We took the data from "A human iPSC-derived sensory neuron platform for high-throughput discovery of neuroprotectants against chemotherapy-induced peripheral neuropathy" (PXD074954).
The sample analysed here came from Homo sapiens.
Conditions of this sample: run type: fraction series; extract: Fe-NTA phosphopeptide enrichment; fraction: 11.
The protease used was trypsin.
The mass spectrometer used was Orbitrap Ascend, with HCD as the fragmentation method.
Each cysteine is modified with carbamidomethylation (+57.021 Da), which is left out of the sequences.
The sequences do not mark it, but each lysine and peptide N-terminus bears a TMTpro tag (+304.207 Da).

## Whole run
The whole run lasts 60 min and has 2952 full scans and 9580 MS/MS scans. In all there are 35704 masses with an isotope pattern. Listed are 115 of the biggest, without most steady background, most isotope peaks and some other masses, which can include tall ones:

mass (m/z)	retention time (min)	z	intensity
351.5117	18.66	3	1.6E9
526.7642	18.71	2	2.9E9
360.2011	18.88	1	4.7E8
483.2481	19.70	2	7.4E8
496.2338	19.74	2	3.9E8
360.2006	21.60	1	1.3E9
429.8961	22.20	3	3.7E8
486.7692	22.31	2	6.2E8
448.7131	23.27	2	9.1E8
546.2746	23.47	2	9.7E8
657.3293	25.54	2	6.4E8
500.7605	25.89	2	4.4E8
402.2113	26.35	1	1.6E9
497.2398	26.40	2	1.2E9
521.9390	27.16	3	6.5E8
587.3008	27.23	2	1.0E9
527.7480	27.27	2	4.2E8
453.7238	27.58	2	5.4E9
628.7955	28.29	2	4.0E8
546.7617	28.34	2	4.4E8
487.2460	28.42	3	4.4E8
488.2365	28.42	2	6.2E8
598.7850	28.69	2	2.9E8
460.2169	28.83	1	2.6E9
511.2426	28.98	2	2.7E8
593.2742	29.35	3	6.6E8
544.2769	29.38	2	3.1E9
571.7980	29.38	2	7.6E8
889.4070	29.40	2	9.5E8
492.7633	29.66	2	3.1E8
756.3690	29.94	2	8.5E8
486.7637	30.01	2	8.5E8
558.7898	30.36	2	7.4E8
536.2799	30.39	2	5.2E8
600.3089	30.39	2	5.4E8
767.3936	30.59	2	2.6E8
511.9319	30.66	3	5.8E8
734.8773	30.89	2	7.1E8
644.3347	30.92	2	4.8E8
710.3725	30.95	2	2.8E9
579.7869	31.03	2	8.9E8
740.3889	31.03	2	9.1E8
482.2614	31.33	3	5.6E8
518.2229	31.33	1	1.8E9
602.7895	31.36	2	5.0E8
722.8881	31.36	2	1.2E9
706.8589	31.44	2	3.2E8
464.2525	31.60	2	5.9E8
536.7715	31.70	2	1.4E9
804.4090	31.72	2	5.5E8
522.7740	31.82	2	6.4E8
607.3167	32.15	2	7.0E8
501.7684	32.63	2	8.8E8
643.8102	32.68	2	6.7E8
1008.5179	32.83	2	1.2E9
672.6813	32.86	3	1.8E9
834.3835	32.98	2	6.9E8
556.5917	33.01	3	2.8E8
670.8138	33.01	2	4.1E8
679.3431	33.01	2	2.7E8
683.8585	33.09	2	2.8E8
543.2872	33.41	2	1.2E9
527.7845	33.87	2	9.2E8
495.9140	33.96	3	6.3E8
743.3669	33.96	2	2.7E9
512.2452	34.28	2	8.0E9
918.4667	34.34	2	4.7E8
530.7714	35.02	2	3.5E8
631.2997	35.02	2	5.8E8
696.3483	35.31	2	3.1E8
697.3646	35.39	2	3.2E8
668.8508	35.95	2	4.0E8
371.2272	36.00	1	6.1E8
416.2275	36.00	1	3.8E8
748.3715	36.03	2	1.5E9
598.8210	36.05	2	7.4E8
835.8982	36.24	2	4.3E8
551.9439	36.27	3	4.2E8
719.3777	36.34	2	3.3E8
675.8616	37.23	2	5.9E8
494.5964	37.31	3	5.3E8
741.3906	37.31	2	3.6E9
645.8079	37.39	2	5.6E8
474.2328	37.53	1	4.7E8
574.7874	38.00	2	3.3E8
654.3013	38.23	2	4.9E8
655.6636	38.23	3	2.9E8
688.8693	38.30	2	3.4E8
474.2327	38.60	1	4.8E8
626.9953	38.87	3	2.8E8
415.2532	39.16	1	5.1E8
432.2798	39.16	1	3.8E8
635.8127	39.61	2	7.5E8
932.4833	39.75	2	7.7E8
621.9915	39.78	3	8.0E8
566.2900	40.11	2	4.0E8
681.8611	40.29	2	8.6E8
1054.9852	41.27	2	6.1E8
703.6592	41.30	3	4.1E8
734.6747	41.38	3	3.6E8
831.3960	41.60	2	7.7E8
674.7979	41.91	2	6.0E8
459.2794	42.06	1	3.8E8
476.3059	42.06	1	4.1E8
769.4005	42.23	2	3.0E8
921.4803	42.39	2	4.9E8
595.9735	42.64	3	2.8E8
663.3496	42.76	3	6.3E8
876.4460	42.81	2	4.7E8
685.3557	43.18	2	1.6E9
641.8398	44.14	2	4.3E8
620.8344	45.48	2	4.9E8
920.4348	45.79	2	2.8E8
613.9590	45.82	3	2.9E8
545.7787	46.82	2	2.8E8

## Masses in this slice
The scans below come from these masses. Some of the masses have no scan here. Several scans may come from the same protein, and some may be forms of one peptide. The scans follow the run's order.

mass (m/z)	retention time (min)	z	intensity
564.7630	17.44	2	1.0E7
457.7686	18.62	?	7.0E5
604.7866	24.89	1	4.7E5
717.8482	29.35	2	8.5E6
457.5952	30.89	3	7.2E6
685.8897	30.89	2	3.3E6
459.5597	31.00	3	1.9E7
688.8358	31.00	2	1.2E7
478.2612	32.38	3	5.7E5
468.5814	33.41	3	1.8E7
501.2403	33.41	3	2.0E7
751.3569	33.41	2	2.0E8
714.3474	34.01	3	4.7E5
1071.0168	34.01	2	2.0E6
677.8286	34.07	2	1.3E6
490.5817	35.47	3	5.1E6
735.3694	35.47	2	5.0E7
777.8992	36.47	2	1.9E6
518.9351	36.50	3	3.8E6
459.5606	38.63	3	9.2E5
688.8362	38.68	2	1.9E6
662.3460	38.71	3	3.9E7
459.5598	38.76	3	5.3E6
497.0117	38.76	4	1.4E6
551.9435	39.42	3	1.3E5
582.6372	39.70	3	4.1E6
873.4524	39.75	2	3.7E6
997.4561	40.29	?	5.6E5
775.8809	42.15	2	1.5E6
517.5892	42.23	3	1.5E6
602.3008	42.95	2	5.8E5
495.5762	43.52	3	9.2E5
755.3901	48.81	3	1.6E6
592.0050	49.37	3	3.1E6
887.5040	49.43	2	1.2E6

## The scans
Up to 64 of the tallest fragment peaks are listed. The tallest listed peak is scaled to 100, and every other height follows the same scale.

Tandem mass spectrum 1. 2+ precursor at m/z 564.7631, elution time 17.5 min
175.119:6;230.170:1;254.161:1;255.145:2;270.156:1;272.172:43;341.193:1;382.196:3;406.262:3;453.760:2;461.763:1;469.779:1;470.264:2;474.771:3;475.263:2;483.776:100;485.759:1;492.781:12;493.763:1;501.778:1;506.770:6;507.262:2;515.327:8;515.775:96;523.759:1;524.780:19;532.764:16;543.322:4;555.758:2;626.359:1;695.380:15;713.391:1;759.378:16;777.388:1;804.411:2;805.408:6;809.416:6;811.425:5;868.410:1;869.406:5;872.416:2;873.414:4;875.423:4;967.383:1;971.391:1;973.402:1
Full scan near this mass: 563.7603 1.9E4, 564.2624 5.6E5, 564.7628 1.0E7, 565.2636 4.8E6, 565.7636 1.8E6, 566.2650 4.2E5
Interpreted peaks:
- y1 +R, 175.119
- y2 +P, 272.172
- y2-H2O, 254.161
- y2-NH3, 255.145
- y3-H3PO4, 341.193
- b5-H3PO4, 759.378
- precursor-H3PO4^2, 515.775
- precursor-H2O^2, 555.758
Proposed peptide: GCAPS(ph)PR, 0.55

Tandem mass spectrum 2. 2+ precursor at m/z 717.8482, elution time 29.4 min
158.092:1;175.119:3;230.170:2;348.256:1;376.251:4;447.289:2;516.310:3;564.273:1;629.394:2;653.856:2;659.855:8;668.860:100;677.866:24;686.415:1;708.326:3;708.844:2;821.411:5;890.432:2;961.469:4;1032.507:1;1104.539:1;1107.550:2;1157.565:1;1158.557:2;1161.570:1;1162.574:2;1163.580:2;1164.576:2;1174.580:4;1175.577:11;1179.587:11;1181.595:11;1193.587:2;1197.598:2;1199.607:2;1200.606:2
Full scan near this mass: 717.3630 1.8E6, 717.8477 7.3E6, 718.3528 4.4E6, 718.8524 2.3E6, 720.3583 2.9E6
Interpreted peaks:
- y1 +R, 175.119
- y5, 564.273
- y7 +GS, 708.326
- y8 +L, 821.411
- b1 +A, 376.251
- b2 +A, 447.289
- y1-NH3, 158.092
- y9-H3PO4, 890.432
- y10-H3PO4, 961.469
- b3-H3PO4, 516.310
- b4-H3PO4, 629.394
- b5-H3PO4, 686.415
- a1, 348.256
- precursor-H3PO4^2, 668.860
- precursor-H2O^2, 708.844
Proposed peptide: AAS(ph)LGSSQSSR, 0.99

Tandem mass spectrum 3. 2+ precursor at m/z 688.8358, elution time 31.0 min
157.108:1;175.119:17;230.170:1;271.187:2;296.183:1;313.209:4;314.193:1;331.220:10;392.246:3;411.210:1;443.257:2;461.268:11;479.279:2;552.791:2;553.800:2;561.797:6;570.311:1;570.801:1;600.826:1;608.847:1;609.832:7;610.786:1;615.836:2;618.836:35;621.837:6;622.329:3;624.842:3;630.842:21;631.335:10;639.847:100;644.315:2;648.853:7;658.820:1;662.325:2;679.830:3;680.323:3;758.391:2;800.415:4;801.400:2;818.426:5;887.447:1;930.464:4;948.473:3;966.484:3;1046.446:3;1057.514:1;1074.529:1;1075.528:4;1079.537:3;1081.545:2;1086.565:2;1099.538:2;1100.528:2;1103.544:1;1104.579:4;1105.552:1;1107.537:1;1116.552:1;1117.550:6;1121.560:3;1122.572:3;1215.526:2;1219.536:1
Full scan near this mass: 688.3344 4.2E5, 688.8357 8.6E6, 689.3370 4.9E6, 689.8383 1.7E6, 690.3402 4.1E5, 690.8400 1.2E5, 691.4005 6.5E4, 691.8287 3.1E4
Interpreted peaks:
- y1 +R, 175.119
- y2 +R, 331.220
- y7, 818.426
- b1 +S, 392.246
- b7, 1046.446
- y1-H2O, 157.108
- y2-H2O, 313.209
- y2-NH3, 314.193
- y7-H2O, 800.415
- y7-NH3, 801.400
- y8-H3PO4, 887.447
- b2-H3PO4, 461.268
- b7-H3PO4, 948.473
- b8-H3PO4, 1104.579
- b8-H3PO4^2, 552.791
- precursor-H3PO4^2, 639.847
- precursor-H2O^2, 679.830
- precursor-NH3^2, 680.323
- PAFGDR internal, 644.315
Proposed peptide: SS(ph)PAFGDRR, 0.99

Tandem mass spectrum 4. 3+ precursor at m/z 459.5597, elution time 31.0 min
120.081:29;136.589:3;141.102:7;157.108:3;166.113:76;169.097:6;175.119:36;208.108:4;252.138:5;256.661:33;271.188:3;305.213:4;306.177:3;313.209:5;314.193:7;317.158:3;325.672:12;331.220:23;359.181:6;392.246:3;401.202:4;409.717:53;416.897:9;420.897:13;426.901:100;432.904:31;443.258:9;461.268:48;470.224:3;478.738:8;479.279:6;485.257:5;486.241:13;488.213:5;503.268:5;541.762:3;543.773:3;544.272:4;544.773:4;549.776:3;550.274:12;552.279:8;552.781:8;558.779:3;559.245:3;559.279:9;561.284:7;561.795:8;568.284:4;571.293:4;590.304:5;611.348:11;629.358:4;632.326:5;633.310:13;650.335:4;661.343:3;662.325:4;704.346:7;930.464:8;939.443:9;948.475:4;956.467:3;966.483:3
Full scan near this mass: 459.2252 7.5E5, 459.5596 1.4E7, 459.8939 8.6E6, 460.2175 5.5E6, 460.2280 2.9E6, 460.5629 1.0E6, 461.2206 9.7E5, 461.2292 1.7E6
The same neutral mass as scan 3, in a different charge state and at about the same time. Shared peaks include that scan's b1, y1 and y2.
Interpreted peaks:
- y1 +R, 175.119
- y2 +R, 331.220
- y2^2, 166.113
- y4 +GD, 503.268
- y4^2, 252.138
- y5 +F, 650.335
- y5^2, 325.672
- y7^2 +PA, 409.717
- b1 +S, 392.246
- b2 +S(ph), 559.245
- y1-H2O, 157.108
- y2-H2O, 313.209
- y2-NH3, 314.193
- y4-H2O, 485.257
- y4-NH3, 486.241
- y5-H2O, 632.326
- y5-NH3, 633.310
- y5-NH3^2, 317.158
- y6-NH3, 704.346
- y7-NH3^2, 401.202
- b2-H3PO4, 461.268
- b4-H3PO4, 629.358
- b7-H3PO4, 948.475
- precursor-H3PO4^3, 426.901
- PA-CO internal, 141.102
- PA internal, 169.097
- PAFGD internal, 488.213
- F immonium, 120.081
- intact tag, 305.213
Proposed peptide: SS(ph)PAFGDRR, 0.99

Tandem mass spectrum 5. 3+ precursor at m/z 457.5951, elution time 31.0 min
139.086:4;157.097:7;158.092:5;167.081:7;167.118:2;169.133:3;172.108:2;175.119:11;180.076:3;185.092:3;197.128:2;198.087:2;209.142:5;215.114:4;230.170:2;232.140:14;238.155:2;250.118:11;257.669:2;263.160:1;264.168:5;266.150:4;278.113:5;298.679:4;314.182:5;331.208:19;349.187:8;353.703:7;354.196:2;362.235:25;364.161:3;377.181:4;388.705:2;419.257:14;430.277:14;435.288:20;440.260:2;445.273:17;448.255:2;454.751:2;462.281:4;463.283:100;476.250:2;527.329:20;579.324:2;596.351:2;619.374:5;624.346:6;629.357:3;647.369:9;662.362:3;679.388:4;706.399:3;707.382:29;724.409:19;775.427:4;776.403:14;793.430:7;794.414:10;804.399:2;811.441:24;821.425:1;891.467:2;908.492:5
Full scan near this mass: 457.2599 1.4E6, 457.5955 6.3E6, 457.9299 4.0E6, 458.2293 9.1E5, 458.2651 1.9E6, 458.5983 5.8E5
Interpreted peaks:
- y1 +R, 175.119
- y2 +G, 232.140
- y3 +V, 331.208
- y4 +V, 430.277
- y5 +P, 527.329
- y5^2, 264.168
- y6 +S(-h2o), 596.351
- y6^2, 298.679
- y7 +Q, 724.409
- y8 +S, 811.441
- y9 +P, 908.492
- y9^2, 454.751
- b1 +G, 362.235
- b2 +T, 463.283
- b4 +PS, 647.369
- b5 +Q, 775.427
- y1-NH3, 158.092
- y2-NH3, 215.114
- y3-NH3, 314.182
- y6-NH3, 579.324
- y7-H2O, 706.399
- y7-NH3, 707.382
- y7-H2O^2, 353.703
- y7-NH3^2, 354.196
- y8-H2O, 793.430
- y8-NH3, 794.414
- y9-NH3, 891.467
- b2-H2O, 445.273
- b4-H2O, 629.357
- a2, 435.288
- a4, 619.374
- S(-h2o)P-CO internal, 139.086
- VG internal, 157.097
- S(-h2o)P internal, 167.081
- PV-CO internal, 169.133
- QS(-h2o)-H2O internal, 180.076
- PS internal, 185.092
- PV internal, 197.128
- QS(-h2o) internal, 198.087
- S(-h2o)PV internal, 266.150
Proposed peptide: GTPSQS(-h2o)PVVGR, 0.90

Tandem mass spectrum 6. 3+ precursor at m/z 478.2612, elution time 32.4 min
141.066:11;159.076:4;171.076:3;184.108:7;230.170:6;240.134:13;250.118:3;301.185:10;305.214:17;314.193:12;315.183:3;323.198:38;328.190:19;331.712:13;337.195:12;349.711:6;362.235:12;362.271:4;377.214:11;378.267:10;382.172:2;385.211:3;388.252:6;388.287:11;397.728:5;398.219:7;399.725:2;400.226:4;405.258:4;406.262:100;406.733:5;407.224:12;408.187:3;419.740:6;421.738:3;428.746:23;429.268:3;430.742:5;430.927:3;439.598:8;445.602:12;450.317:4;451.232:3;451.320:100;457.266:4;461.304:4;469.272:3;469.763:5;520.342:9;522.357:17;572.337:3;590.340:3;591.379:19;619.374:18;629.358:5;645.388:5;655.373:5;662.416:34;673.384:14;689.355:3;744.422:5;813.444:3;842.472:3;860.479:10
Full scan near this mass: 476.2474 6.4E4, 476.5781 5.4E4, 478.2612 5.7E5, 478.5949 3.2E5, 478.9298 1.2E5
Interpreted peaks:
- y1 +K, 451.320
- y2 +A, 522.357
- y3 +S(ph), 689.355
- b1 +T, 406.262
- b5, 744.422
- y3-H3PO4, 591.379
- b3-H2O, 572.337
- b4-H2O, 629.358
- b6-H3PO4, 813.444
- a1, 378.267
- precursor-H3PO4^3, 445.602
- intact tag, 305.214
Proposed peptide: TPSGPS(ph)AK, 0.85

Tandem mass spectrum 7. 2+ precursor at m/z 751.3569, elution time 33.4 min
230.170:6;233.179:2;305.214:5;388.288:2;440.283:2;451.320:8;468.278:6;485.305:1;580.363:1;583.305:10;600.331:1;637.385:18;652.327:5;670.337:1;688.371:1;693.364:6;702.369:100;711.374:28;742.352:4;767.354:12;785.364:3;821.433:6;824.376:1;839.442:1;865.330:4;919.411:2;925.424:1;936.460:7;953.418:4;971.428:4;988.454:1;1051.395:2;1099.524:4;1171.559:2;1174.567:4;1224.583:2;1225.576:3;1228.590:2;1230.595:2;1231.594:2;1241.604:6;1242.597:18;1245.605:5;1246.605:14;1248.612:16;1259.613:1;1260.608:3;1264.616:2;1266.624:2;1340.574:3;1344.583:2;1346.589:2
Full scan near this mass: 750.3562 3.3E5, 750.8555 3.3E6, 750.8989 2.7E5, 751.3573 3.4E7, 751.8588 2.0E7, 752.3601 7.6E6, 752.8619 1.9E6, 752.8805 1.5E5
Interpreted peaks:
- y1 +K, 451.320
- y2 +E, 580.363
- y3 +G, 637.385
- y5 +S(ph)D, 919.411
- b1 +Y, 468.278
- b2 +D, 583.305
- b4 +S(ph)D, 865.330
- b6 +GE, 1051.395
- y5-H3PO4, 821.433
- y6-H3PO4, 936.460
- b3-H3PO4, 652.327
- b4-H3PO4, 767.354
- b5-H3PO4, 824.376
- b6-H3PO4, 953.418
- a1, 440.283
- precursor-H3PO4^2, 702.369
- precursor-H2O^2, 742.352
- intact tag, 305.214
Proposed peptide: YDS(ph)DGEK, 0.99

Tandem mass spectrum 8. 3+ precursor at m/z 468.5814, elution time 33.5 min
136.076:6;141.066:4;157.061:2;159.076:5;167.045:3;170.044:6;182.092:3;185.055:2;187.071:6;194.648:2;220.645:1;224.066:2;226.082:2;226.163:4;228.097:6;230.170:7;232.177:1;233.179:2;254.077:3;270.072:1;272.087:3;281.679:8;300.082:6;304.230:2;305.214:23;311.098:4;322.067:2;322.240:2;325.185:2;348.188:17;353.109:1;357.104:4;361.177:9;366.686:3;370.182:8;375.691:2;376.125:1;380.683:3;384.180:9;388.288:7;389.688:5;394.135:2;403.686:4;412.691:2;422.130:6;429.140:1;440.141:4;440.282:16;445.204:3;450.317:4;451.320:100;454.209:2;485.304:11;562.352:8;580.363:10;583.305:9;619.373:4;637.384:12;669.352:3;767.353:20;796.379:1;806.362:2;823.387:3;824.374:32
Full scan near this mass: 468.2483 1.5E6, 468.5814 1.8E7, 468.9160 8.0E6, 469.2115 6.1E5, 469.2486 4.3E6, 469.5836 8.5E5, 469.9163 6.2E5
Relative to scan 7, this peptide measures about 97.98 Da lighter. The peaks in common include that scan's b2, y1, y2 and y3. Shifted by that mass: that scan's b4 to 767.353.
Interpreted peaks:
- y1 +K, 451.320
- y1^2, 226.163
- y2 +E, 580.363
- y3 +G, 637.384
- b2 +YD, 583.305
- b4 +S(-h2o)D, 767.353
- b5 +G, 824.374
- y2-H2O, 562.352
- y2-H2O^2, 281.679
- y3-H2O, 619.373
- b5-H2O, 806.362
- a1, 440.282
- a5, 796.379
- DS(-h2o)-CO internal, 157.061
- GE-CO internal, 159.076
- DS(-h2o)-H2O internal, 167.045
- DS(-h2o) internal, 185.055
- GE internal, 187.071
- DS(-h2o)D internal, 300.082
- DS(-h2o)DG internal, 357.104
- Y immonium, 136.076
- intact tag, 305.214
Proposed peptide: YDS(-h2o)DGEK, 0.80; YDSD(-h2o)GEK, 0.05

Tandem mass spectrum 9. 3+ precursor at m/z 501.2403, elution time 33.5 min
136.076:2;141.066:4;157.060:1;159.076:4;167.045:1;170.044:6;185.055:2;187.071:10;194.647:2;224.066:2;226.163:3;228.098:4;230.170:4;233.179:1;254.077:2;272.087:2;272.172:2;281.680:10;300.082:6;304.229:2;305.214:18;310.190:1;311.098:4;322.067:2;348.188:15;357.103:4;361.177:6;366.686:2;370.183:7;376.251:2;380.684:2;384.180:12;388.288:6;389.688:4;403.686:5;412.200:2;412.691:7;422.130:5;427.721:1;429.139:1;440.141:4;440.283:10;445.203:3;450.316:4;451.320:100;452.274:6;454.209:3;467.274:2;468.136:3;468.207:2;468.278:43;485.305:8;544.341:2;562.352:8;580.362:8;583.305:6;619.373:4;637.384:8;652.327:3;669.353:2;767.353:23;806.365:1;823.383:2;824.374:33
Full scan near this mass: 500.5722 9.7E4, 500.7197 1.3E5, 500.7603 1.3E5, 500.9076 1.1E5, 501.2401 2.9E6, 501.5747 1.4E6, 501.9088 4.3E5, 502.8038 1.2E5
Same neutral mass as scan 7, at another charge and at about the same time. Recurring here: scan 7's b1, b2, y1, y2 and y3.
Interpreted peaks:
- y1 +K, 451.320
- y1^2, 226.163
- y2 +E, 580.362
- y3 +G, 637.384
- b1 +Y, 468.278
- b2 +D, 583.305
- y2-H2O, 562.352
- y2-H2O^2, 281.680
- y3-H2O, 619.373
- y3-H2O^2, 310.190
- b3-H3PO4, 652.327
- b4-H3PO4, 767.353
- b5-H3PO4, 824.374
- a1, 440.283
- GE-CO internal, 159.076
- GE internal, 187.071
- Y immonium, 136.076
- intact tag, 305.214
Proposed peptide: YDS(ph)DGEK, 0.99

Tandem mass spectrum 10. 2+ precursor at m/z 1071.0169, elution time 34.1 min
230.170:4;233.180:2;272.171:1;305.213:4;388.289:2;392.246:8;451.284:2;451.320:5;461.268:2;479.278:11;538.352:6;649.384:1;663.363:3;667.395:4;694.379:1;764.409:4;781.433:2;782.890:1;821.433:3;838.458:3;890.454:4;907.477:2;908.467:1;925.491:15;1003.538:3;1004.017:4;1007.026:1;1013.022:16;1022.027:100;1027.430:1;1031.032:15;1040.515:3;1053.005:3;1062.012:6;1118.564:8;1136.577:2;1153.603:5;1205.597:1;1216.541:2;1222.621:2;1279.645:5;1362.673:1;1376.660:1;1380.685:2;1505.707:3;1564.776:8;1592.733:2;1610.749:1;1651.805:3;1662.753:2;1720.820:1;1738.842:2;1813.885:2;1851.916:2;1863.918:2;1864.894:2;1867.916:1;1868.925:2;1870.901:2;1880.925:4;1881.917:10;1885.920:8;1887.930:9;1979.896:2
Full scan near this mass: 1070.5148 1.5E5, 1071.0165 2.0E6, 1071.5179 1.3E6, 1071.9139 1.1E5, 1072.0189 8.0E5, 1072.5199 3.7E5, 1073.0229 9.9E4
Interpreted peaks:
- y1 +K, 451.320
- y2 +S, 538.352
- y3 +E, 667.395
- y4 +N, 781.433
- y5 +G, 838.458
- y6 +S, 925.491
- y7 +D, 1040.515
- y8 +L, 1153.603
- y13, 1662.753
- b1 +S, 392.246
- b2 +S, 479.278
- b4 +PS, 663.363
- b5 +T, 764.409
- b6 +G, 821.433
- b9 +S(ph)LD, 1216.541
- y3-H2O, 649.384
- y6-H2O, 907.477
- y6-NH3, 908.467
- y8-NH3, 1136.577
- y9-H3PO4, 1222.621
- y10-H3PO4, 1279.645
- y11-H3PO4, 1380.685
- y13-H3PO4, 1564.776
- y13-H3PO4^2, 782.890
- y14-H3PO4, 1651.805
- b2-H2O, 461.268
- b7-H3PO4, 890.454
- b8-H3PO4, 1003.538
- b9-H3PO4, 1118.564
- b10-H3PO4, 1205.597
- b12-H3PO4, 1376.660
- b13-H3PO4, 1505.707
- b14-H3PO4, 1592.733
- a2, 451.284
- precursor-H3PO4^2, 1022.027
- precursor-H2O^2, 1062.012
- intact tag, 305.213
Proposed peptide: SSPSTGS(ph)LDSGNESK, 0.99

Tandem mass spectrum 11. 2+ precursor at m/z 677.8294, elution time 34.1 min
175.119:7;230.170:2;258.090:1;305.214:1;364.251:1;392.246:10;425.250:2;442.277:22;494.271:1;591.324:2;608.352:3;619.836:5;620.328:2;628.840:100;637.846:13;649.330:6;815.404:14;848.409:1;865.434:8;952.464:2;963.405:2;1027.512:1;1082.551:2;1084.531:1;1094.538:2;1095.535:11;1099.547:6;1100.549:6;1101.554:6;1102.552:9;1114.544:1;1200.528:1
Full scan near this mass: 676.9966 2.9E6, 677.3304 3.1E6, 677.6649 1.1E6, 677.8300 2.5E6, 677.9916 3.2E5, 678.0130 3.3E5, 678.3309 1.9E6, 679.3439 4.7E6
Interpreted peaks:
- y1 +R, 175.119
- y4 +PGI, 442.277
- y8, 963.405
- b1 +S, 392.246
- b3 +PC, 649.330
- y4-NH3, 425.250
- y6-H3PO4, 608.352
- y8-H3PO4, 865.434
- b5-H3PO4, 815.404
- b8-H3PO4, 1082.551
- a1, 364.251
- precursor-H3PO4^2, 628.840
- PC internal, 258.090
- intact tag, 305.214
Proposed peptide: SPCPS(ph)PGIR, 0.98

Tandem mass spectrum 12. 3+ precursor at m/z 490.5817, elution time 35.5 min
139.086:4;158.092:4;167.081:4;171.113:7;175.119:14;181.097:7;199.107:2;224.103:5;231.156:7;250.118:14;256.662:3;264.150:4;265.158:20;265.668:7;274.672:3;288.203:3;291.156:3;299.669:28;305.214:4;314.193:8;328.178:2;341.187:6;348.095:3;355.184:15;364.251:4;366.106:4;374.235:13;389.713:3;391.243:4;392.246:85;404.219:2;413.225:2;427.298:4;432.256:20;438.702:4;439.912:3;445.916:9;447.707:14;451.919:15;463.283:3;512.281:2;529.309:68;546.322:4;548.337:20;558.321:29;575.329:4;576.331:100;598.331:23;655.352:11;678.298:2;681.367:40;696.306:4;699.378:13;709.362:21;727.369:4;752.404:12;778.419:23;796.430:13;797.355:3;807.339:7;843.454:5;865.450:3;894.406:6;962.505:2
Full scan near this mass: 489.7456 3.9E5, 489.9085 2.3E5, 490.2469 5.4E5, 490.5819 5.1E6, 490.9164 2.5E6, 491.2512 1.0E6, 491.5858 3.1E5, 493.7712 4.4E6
Interpreted peaks:
- y1 +R, 175.119
- y2 +L, 288.203
- y4 +GS, 432.256
- y5 +P, 529.309
- y5^2, 265.158
- y6 +S(ph), 696.306
- y7 +T, 797.355
- y8 +P, 894.406
- y8^2, 447.707
- b1 +S, 392.246
- b3 +PS, 576.331
- y1-NH3, 158.092
- y5-NH3, 512.281
- y6-H3PO4, 598.331
- y6-H2O, 678.298
- y6-H3PO4^2, 299.669
- y7-H3PO4, 699.378
- y8-H3PO4, 796.430
- y8-H2O^2, 438.702
- b3-H2O, 558.321
- b6-H3PO4, 843.454
- a1, 364.251
- a3, 548.337
- PT-CO internal, 171.113
- PT-H2O internal, 181.097
- PT internal, 199.107
- PTS(ph)-H2O internal, 348.095
- PTS(ph) internal, 366.106
- intact tag, 305.214
Proposed peptide: SPSPTS(ph)PGSLR, 0.99

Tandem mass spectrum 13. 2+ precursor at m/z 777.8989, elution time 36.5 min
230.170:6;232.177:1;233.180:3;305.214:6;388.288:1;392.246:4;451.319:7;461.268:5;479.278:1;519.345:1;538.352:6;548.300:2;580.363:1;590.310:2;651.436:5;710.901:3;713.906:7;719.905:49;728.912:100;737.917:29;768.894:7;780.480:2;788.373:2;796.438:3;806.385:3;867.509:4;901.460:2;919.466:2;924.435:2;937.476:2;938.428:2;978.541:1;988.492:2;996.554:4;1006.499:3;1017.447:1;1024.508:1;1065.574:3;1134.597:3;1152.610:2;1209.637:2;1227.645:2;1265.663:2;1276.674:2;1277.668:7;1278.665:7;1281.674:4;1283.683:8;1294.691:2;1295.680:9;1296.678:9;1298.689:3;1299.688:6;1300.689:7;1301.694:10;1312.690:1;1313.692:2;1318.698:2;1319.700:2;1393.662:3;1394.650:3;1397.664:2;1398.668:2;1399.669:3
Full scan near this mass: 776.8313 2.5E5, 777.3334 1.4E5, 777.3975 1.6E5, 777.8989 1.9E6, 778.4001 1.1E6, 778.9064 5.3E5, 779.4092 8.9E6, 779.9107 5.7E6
Interpreted peaks:
- y1 +K, 451.319
- y2 +S, 538.352
- y3 +L, 651.436
- y4 +E, 780.480
- y5 +S, 867.509
- y6 +E, 996.554
- b1 +S, 392.246
- b6, 1017.447
- y6-H2O, 978.541
- y7-H3PO4, 1065.574
- b2-H3PO4, 461.268
- b3-H3PO4, 590.310
- b5-H3PO4, 806.385
- b6-H3PO4, 919.466
- b7-H3PO4, 1006.499
- precursor-H3PO4^2, 728.912
- precursor-H2O^2, 768.894
- intact tag, 305.214
Proposed peptide: SS(ph)ESELSK, 0.95

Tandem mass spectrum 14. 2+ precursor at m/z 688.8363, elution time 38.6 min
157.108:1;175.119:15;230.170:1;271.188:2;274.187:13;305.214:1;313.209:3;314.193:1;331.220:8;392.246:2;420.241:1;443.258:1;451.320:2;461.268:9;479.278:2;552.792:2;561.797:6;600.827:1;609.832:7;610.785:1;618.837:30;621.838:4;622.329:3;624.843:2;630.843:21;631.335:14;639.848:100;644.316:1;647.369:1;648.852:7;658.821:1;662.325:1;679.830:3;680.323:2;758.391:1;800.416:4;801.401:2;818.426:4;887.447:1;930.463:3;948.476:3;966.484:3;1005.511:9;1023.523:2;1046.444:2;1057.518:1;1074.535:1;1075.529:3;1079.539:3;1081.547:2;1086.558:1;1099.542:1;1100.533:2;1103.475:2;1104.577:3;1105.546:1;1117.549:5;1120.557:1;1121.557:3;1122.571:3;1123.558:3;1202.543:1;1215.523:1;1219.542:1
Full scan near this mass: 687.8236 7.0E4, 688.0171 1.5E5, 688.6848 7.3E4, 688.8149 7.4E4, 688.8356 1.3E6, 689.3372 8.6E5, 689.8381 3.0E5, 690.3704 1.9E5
The same neutral mass as scan 4, in a different charge state, but 8 min later. The peaks in common include scan 4's b1, y1 and y2.
Interpreted peaks:
- y1 +R, 175.119
- y2 +R, 331.220
- y7, 818.426
- b1 +S, 392.246
- b7, 1046.444
- b8 +R, 1202.543
- y1-H2O, 157.108
- y2-H2O, 313.209
- y2-NH3, 314.193
- y7-H2O, 800.416
- y7-NH3, 801.401
- y8-H3PO4, 887.447
- b2-H3PO4, 461.268
- b7-H3PO4, 948.476
- b8-H3PO4, 1104.577
- b8-H3PO4^2, 552.792
- precursor-H3PO4^2, 639.848
- precursor-H2O^2, 679.830
- precursor-NH3^2, 680.323
- PAFGDR internal, 644.316
- intact tag, 305.214
Proposed peptide: SS(ph)PAFGDRR, 0.95

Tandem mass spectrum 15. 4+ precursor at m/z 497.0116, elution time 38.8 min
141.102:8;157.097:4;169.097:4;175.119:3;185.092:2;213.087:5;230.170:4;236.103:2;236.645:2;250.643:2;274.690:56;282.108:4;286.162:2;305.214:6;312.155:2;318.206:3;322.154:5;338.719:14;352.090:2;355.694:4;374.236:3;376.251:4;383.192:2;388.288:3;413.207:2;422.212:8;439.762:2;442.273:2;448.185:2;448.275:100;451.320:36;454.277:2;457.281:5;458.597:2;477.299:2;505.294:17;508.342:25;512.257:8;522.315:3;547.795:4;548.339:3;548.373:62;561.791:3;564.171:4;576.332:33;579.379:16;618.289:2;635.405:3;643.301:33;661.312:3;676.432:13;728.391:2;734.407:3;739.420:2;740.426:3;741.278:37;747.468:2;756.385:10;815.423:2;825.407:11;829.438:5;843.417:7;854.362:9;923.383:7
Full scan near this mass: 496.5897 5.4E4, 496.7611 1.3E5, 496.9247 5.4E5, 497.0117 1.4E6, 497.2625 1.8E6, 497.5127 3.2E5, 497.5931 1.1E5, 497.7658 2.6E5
Interpreted peaks:
- y1 +K, 451.320
- y2 +G, 508.342
- y3 +A, 579.379
- y4 +P, 676.432
- y4^2, 338.719
- y5 +A, 747.468
- y5^2, 374.236
- b1 +A, 376.251
- b2 +E, 505.294
- b3 +A, 576.332
- b6-H3PO4, 829.438
- a2, 477.299
- a3, 548.339
- PDV internal, 312.155
- PSS(ph) internal, 352.090
- PDVA internal, 383.192
- PSS(ph)PD internal, 564.171
- intact tag, 305.214
Proposed peptide: AEAPSS(ph)PDVAPAGK, 0.70; AEAPS(ph)SPDVAPAGK, 0.25

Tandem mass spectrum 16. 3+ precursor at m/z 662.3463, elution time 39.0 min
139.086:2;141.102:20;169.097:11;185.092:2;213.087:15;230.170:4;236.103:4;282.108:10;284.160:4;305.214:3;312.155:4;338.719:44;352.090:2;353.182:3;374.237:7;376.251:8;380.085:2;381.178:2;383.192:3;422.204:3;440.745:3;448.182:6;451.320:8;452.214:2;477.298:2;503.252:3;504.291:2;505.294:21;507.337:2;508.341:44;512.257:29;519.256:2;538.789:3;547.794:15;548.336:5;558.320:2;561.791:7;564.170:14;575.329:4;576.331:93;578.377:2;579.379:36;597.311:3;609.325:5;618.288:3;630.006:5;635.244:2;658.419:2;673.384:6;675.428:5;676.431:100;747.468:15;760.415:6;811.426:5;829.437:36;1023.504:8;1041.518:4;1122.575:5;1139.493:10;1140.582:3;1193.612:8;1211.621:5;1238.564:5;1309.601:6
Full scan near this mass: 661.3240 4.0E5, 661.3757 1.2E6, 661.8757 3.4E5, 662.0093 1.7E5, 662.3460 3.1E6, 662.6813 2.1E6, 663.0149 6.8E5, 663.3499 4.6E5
Interpreted peaks:
- y1 +K, 451.320
- y2 +G, 508.341
- y3 +A, 579.379
- y4 +P, 676.431
- y4^2, 338.719
- y5 +A, 747.468
- y5^2, 374.237
- b1 +A, 376.251
- b2 +E, 505.294
- b3 +A, 576.331
- b4 +P, 673.384
- b5 +S, 760.415
- b8 +S(ph)PD, 1139.493
- b9 +V, 1238.564
- b10 +A, 1309.601
- y4-H2O, 658.419
- b3-H2O, 558.320
- b6-H3PO4, 829.437
- b8-H3PO4, 1041.518
- b9-H3PO4, 1140.582
- b10-H3PO4, 1211.621
- a2, 477.298
- a3, 548.336
- AP-CO internal, 141.102
- AP internal, 169.097
- PS internal, 185.092
- PD internal, 213.087
- PDV internal, 312.155
- PSS(ph) internal, 352.090
- S(ph)PD internal, 380.085
- PDVA internal, 383.192
- PSS(ph)PD internal, 564.170
- intact tag, 305.214
Proposed peptide: AEAPSS(ph)PDVAPAGK, 0.98

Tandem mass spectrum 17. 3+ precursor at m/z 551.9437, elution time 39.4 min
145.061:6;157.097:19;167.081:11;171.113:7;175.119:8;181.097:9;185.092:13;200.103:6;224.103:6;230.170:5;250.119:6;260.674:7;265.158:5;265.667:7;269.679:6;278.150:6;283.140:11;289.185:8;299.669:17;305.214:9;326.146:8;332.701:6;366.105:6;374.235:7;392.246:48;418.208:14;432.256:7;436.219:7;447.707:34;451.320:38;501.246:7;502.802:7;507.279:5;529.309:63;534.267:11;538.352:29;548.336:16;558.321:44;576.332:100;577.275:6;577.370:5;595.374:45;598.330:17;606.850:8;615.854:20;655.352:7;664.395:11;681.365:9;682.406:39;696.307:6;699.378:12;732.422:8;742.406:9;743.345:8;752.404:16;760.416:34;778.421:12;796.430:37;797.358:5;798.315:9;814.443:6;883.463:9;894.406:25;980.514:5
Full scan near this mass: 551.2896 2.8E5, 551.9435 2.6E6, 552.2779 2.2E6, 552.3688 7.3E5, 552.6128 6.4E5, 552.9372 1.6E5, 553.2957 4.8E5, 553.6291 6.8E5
Against scan 12, this peptide measures about 184.09 Da heavier. Shared peaks include scan 12's y1, y4, y5, y5^2, y6, y7, y8 and y8^2.
Interpreted peaks:
- y1 +R, 175.119
- y4 +GSL, 432.256
- y5 +P, 529.309
- y5^2, 265.158
- y6 +S(ph), 696.307
- y7 +T, 797.358
- y8 +P, 894.406
- y8^2, 447.707
- b1 +S, 392.246
- b3 +PS, 576.332
- b5 +PS, 760.416
- y6-H3PO4, 598.330
- y6-H3PO4^2, 299.669
- y7-H3PO4, 699.378
- y8-H3PO4, 796.430
- y9-H3PO4, 883.463
- y10-H3PO4, 980.514
- b3-H2O, 558.321
- b5-H2O, 742.406
- a3, 548.336
- a5, 732.422
- GS internal, 145.061
- PS-CO internal, 157.097
- PS-H2O internal, 167.081
- PS internal, 185.092
- PTS(ph) internal, 366.105
- intact tag, 305.214
Proposed peptide: SPSPSPTS(ph)PGSLR, 0.99

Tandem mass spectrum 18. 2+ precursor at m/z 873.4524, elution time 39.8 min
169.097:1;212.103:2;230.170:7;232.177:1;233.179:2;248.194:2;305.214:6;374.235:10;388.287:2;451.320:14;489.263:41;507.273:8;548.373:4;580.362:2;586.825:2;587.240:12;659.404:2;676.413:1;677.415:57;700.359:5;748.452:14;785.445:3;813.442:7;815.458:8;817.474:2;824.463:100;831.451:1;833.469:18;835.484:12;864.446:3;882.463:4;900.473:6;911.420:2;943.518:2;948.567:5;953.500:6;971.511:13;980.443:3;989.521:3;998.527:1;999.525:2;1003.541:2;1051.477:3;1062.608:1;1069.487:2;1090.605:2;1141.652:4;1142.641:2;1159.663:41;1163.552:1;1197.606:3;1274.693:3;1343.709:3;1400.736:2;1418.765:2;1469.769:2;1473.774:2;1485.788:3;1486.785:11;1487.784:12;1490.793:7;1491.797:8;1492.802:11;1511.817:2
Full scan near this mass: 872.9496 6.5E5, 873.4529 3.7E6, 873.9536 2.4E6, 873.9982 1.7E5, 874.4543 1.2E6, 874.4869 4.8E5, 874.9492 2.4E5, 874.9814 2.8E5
Interpreted peaks:
- y1 +K, 451.320
- y2 +E, 580.362
- y3 +P, 677.415
- y4 +A, 748.452
- y5 +S, 835.484
- y6 +L, 948.567
- y7 +N, 1062.608
- y8 +P, 1159.663
- y9 +D, 1274.693
- b2 +S(ph)D, 587.240
- b5 +PNL, 911.420
- b7 +SA, 1069.487
- y3-H2O, 659.404
- y5-H2O, 817.474
- y8-H2O, 1141.652
- y8-NH3, 1142.641
- b2-H3PO4, 489.263
- b4-H3PO4, 700.359
- b5-H3PO4, 813.442
- b6-H3PO4, 900.473
- b6-H2O, 980.443
- b7-H3PO4, 971.511
- b7-H2O, 1051.477
- b9-H3PO4, 1197.606
- precursor-H3PO4^2, 824.463
- precursor-H2O^2, 864.446
- AP internal, 169.097
- PN internal, 212.103
- intact tag, 305.214
Proposed peptide: S(ph)DPNLSAPEK, 0.99

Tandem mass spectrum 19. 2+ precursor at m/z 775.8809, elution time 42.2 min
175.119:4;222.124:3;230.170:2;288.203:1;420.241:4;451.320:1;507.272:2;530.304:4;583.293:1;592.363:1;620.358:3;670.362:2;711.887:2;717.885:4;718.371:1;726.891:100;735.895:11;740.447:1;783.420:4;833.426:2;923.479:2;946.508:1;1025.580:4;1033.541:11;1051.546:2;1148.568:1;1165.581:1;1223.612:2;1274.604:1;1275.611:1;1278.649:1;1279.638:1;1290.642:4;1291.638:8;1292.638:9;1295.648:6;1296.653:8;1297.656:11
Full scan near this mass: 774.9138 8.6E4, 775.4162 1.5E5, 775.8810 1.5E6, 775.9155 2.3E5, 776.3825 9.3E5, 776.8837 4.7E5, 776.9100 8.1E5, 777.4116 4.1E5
Interpreted peaks:
- y1 +R, 175.119
- y2 +L, 288.203
- y5 +GAN, 530.304
- b1 +D, 420.241
- b2 +S, 507.272
- b3 +L, 620.358
- b4 +Y, 783.420
- y7-H3PO4, 670.362
- y8-H3PO4, 833.426
- y9-H3PO4, 946.508
- y10-H3PO4, 1033.541
- b6-H3PO4, 923.479
- b8-H3PO4, 1051.546
- b9-H3PO4, 1165.581
- a3, 592.363
- precursor-H3PO4^2, 726.891
Proposed peptide: DSLYAS(ph)GANLR, 0.99

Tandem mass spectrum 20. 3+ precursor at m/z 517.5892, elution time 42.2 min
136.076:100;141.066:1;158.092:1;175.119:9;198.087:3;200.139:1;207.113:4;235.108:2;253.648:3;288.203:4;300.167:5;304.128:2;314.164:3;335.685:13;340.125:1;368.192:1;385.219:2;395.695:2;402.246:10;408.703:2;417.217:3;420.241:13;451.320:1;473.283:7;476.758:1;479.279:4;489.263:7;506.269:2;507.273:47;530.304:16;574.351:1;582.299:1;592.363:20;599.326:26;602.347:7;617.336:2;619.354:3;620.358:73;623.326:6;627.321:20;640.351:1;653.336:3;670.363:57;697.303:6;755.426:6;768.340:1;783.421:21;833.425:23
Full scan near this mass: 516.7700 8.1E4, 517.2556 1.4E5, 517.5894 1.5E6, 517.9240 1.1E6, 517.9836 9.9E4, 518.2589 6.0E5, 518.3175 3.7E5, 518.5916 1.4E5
Same neutral mass as scan 19, in a different charge state and at about the same time. Shared peaks include that scan's b1, b2, b3, b4, y1, y2 and y5.
Interpreted peaks:
- y1 +R, 175.119
- y2 +L, 288.203
- y3 +N, 402.246
- y4 +A, 473.283
- y5 +G, 530.304
- y6 +S(ph), 697.303
- y7 +A, 768.340
- b1 +D, 420.241
- b2 +S, 507.273
- b3 +L, 620.358
- b4 +Y, 783.421
- y1-NH3, 158.092
- y3-NH3, 385.219
- y6-H3PO4, 599.326
- y6-H3PO4^2, 300.167
- y7-H3PO4, 670.363
- y7-H3PO4^2, 335.685
- y8-H3PO4, 833.425
- y8-H3PO4^2, 417.217
- b2-H2O, 489.263
- b3-H2O, 602.347
- a2, 479.279
- a3, 592.363
- a4, 755.426
- YA-CO internal, 207.113
- YA internal, 235.108
- Y immonium, 136.076
Proposed peptide: DSLYAS(ph)GANLR, 0.99

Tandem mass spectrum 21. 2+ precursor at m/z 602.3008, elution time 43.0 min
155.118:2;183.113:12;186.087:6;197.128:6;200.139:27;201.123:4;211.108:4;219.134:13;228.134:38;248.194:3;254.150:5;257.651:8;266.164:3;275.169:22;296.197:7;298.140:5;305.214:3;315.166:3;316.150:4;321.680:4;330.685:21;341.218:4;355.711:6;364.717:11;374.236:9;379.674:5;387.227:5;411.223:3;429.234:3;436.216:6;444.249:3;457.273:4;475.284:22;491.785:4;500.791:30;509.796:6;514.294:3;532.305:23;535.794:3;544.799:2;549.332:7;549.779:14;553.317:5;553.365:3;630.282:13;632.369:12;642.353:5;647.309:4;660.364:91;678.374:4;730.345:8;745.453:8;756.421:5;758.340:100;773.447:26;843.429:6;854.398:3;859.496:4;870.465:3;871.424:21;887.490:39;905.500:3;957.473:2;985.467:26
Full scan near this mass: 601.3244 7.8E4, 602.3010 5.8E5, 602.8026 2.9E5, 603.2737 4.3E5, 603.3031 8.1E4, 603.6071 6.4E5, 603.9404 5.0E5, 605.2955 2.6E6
Interpreted peaks:
- y2 +LS, 219.134
- b3 +S(ph)TG, 630.282
- b4 +Q, 758.340
- b5 +L, 871.424
- b6 +N, 985.467
- y2-H2O, 201.123
- y3-H2O, 315.166
- y3-NH3, 316.150
- y4-NH3, 429.234
- b2-H3PO4, 475.284
- b3-H3PO4, 532.305
- b4-H3PO4, 660.364
- b5-H3PO4, 773.447
- b5-NH3, 854.398
- b6-H3PO4, 887.490
- a4, 730.345
- a5, 843.429
- a6, 957.473
- precursor-H3PO4^2, 553.317
- GQ internal, 186.087
- LN-CO internal, 200.139
- LN internal, 228.134
- LNL internal, 341.218
- intact tag, 305.214
Proposed peptide: S(ph)TGQLNLS, 0.85; ST(ph)GQLNLS, 0.15

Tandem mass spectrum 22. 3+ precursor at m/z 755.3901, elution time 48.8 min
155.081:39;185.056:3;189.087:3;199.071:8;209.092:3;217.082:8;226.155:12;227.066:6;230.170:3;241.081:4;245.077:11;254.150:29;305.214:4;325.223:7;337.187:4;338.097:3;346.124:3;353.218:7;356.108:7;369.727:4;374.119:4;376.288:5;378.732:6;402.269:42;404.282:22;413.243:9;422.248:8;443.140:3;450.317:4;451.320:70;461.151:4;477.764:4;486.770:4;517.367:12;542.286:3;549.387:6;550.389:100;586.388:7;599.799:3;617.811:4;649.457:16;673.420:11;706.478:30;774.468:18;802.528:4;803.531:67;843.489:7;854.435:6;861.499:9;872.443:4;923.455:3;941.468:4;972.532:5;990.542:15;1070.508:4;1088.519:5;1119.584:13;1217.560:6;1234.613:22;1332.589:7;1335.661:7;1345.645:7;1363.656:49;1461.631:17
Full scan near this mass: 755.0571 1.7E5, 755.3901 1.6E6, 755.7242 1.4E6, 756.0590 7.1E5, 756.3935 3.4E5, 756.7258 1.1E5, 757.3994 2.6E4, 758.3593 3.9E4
Interpreted peaks:
- y1 +K, 451.320
- y2 +V, 550.389
- y3 +V, 649.457
- y4 +G, 706.478
- y5 +P, 803.531
- y5^2, 402.269
- b1 +V, 404.282
- b2 +L, 517.367
- b5 +S(ph)ST, 872.443
- b7 +SE, 1088.519
- b8 +E, 1217.560
- b9 +D, 1332.589
- b10 +E, 1461.631
- b3-H3PO4, 586.388
- b4-H3PO4, 673.420
- b5-H3PO4, 774.468
- b5-H2O, 854.435
- b6-H3PO4, 861.499
- b6-H2O, 941.468
- b7-H3PO4, 990.542
- b7-H2O, 1070.508
- b8-H3PO4, 1119.584
- b9-H3PO4, 1234.613
- b10-H3PO4, 1363.656
- a1, 376.288
- PG internal, 155.081
- ST internal, 189.087
- SE-H2O internal, 199.071
- SE internal, 217.082
- ED-H2O internal, 227.066
- ED internal, 245.077
- PGV internal, 254.150
- SEE internal, 346.124
- PGVV internal, 353.218
- EED-H2O internal, 356.108
- EED internal, 374.119
- SEED internal, 461.151
- intact tag, 305.214
Proposed peptide: VLS(ph)STSEEDEPGVVK, 0.85; VLSS(ph)TSEEDEPGVVK, 0.10

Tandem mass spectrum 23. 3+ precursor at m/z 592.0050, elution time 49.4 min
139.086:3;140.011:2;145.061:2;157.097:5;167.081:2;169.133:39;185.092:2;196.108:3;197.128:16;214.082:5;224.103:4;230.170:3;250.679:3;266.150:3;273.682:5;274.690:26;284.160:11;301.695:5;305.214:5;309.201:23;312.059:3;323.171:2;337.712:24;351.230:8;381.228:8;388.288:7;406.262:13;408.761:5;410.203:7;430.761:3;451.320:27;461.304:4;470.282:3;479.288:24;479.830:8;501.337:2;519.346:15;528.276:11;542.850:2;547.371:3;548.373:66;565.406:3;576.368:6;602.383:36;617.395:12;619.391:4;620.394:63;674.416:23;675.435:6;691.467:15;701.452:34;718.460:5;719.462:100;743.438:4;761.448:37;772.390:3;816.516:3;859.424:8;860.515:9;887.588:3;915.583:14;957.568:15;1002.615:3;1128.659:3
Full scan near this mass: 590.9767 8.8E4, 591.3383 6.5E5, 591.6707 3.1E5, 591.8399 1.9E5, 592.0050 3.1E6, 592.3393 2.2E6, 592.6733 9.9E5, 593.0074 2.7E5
Interpreted peaks:
- y1 +K, 451.320
- y2 +P, 548.373
- y2^2, 274.690
- y4 +GS(ph), 772.390
- y5 +S, 859.424
- y7^2 +PV, 528.276
- b1 +T, 406.262
- b2 +I, 519.346
- b3 +T, 620.394
- b4 +V, 719.462
- b5 +P, 816.516
- b6 +V, 915.583
- b7 +S, 1002.615
- y3-H3PO4, 617.395
- y3-H3PO4^2, 309.201
- y4-H3PO4, 674.416
- y4-H3PO4^2, 337.712
- y5-H3PO4, 761.448
- y5-H3PO4^2, 381.228
- y6-H3PO4, 860.515
- y6-H3PO4^2, 430.761
- y7-H3PO4, 957.568
- y7-H3PO4^2, 479.288
- b2-H2O, 501.337
- b3-H2O, 602.383
- b4-H2O, 701.452
- b9-H3PO4, 1128.659
- a4, 691.467
- a6, 887.588
- SG internal, 145.061
- VP-CO internal, 169.133
- VP internal, 197.128
- PVS-H2O internal, 266.150
- PVS internal, 284.160
- SGS(ph) internal, 312.059
- intact tag, 305.214
Proposed peptide: TITVPVSGS(ph)PK, 0.99

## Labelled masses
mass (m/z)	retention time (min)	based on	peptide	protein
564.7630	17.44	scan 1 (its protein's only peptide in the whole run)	GCAPS(ph)PR (uncertain)	TMEM121B, if the peptide is right (rests on one peptide)
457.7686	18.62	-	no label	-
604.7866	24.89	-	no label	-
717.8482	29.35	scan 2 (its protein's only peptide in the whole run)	AAS(ph)LGSSQSSR	CAST (rests on one peptide)
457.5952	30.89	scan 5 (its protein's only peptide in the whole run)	GTPSQS(-h2o)PVVGR	AGFG1 (rests on one peptide)
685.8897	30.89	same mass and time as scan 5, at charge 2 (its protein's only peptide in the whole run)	GTPSQS(-h2o)PVVGR	AGFG1 (rests on one peptide)
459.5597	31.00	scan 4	SS(ph)PAFGDRR	ALAD
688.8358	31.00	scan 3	SS(ph)PAFGDRR	ALAD
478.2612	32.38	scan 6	TPSGPS(ph)AK	PHRF1
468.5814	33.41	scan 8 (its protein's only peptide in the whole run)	YDS(-h2o)DGEK (site uncertain)	TLE4 (rests on one peptide)
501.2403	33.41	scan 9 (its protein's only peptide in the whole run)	YDS(ph)DGEK	TLE4 (rests on one peptide)
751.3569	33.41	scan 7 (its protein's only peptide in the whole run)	YDS(ph)DGEK	TLE4 (rests on one peptide)
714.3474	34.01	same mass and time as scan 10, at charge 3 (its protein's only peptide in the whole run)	SSPSTGS(ph)LDSGNESK	ACAP2 (rests on one peptide)
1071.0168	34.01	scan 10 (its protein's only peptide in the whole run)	SSPSTGS(ph)LDSGNESK	ACAP2 (rests on one peptide)
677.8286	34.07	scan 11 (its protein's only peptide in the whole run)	SPCPS(ph)PGIR	MCF2L (rests on one peptide)
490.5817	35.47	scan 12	SPSPTS(ph)PGSLR	DCLK1
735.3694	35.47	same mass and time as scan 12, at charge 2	SPSPTS(ph)PGSLR	DCLK1
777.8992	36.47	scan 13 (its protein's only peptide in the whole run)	SS(ph)ESELSK	CEP170 (rests on one peptide)
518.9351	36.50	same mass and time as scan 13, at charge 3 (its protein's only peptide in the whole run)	SS(ph)ESELSK	CEP170 (rests on one peptide)
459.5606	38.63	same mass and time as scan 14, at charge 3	SS(ph)PAFGDRR	ALAD
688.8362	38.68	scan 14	SS(ph)PAFGDRR	ALAD
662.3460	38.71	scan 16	AEAPSS(ph)PDVAPAGK	PHRF1
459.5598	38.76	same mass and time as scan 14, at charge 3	SS(ph)PAFGDRR	ALAD
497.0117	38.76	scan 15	AEAPSS(ph)PDVAPAGK (site uncertain)	PHRF1
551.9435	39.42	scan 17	SPSPSPTS(ph)PGSLR	DCLK1
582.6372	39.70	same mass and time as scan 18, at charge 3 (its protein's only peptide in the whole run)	S(ph)DPNLSAPEK	DOCK4 (rests on one peptide)
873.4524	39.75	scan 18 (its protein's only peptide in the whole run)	S(ph)DPNLSAPEK	DOCK4 (rests on one peptide)
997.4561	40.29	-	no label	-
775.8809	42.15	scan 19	DSLYAS(ph)GANLR	ADGRL1
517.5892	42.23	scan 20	DSLYAS(ph)GANLR	ADGRL1
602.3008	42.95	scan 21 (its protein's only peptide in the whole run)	S(ph)TGQLNLS (site uncertain)	FRYL (rests on one peptide)
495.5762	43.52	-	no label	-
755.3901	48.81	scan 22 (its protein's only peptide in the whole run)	VLS(ph)STSEEDEPGVVK (site uncertain)	NCOA7 (rests on one peptide)
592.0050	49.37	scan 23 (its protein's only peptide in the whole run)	TITVPVSGS(ph)PK	EMSY (rests on one peptide)
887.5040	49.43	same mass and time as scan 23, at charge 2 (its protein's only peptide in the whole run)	TITVPVSGS(ph)PK	EMSY (rests on one peptide)

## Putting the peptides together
- Scans 6, 15 and 16: 2 peptides of PHD and RING finger domain-containing protein 1 (PHRF1, Q9P1Y6). These scans cover residues 353-360 and 1355-1368 of its 1649 residues.
- Scans 12 and 17: 2 peptides of Serine/threonine-protein kinase DCLK1 (DCLK1, O15075). These scans cover residues 330-342 of its 740 residues.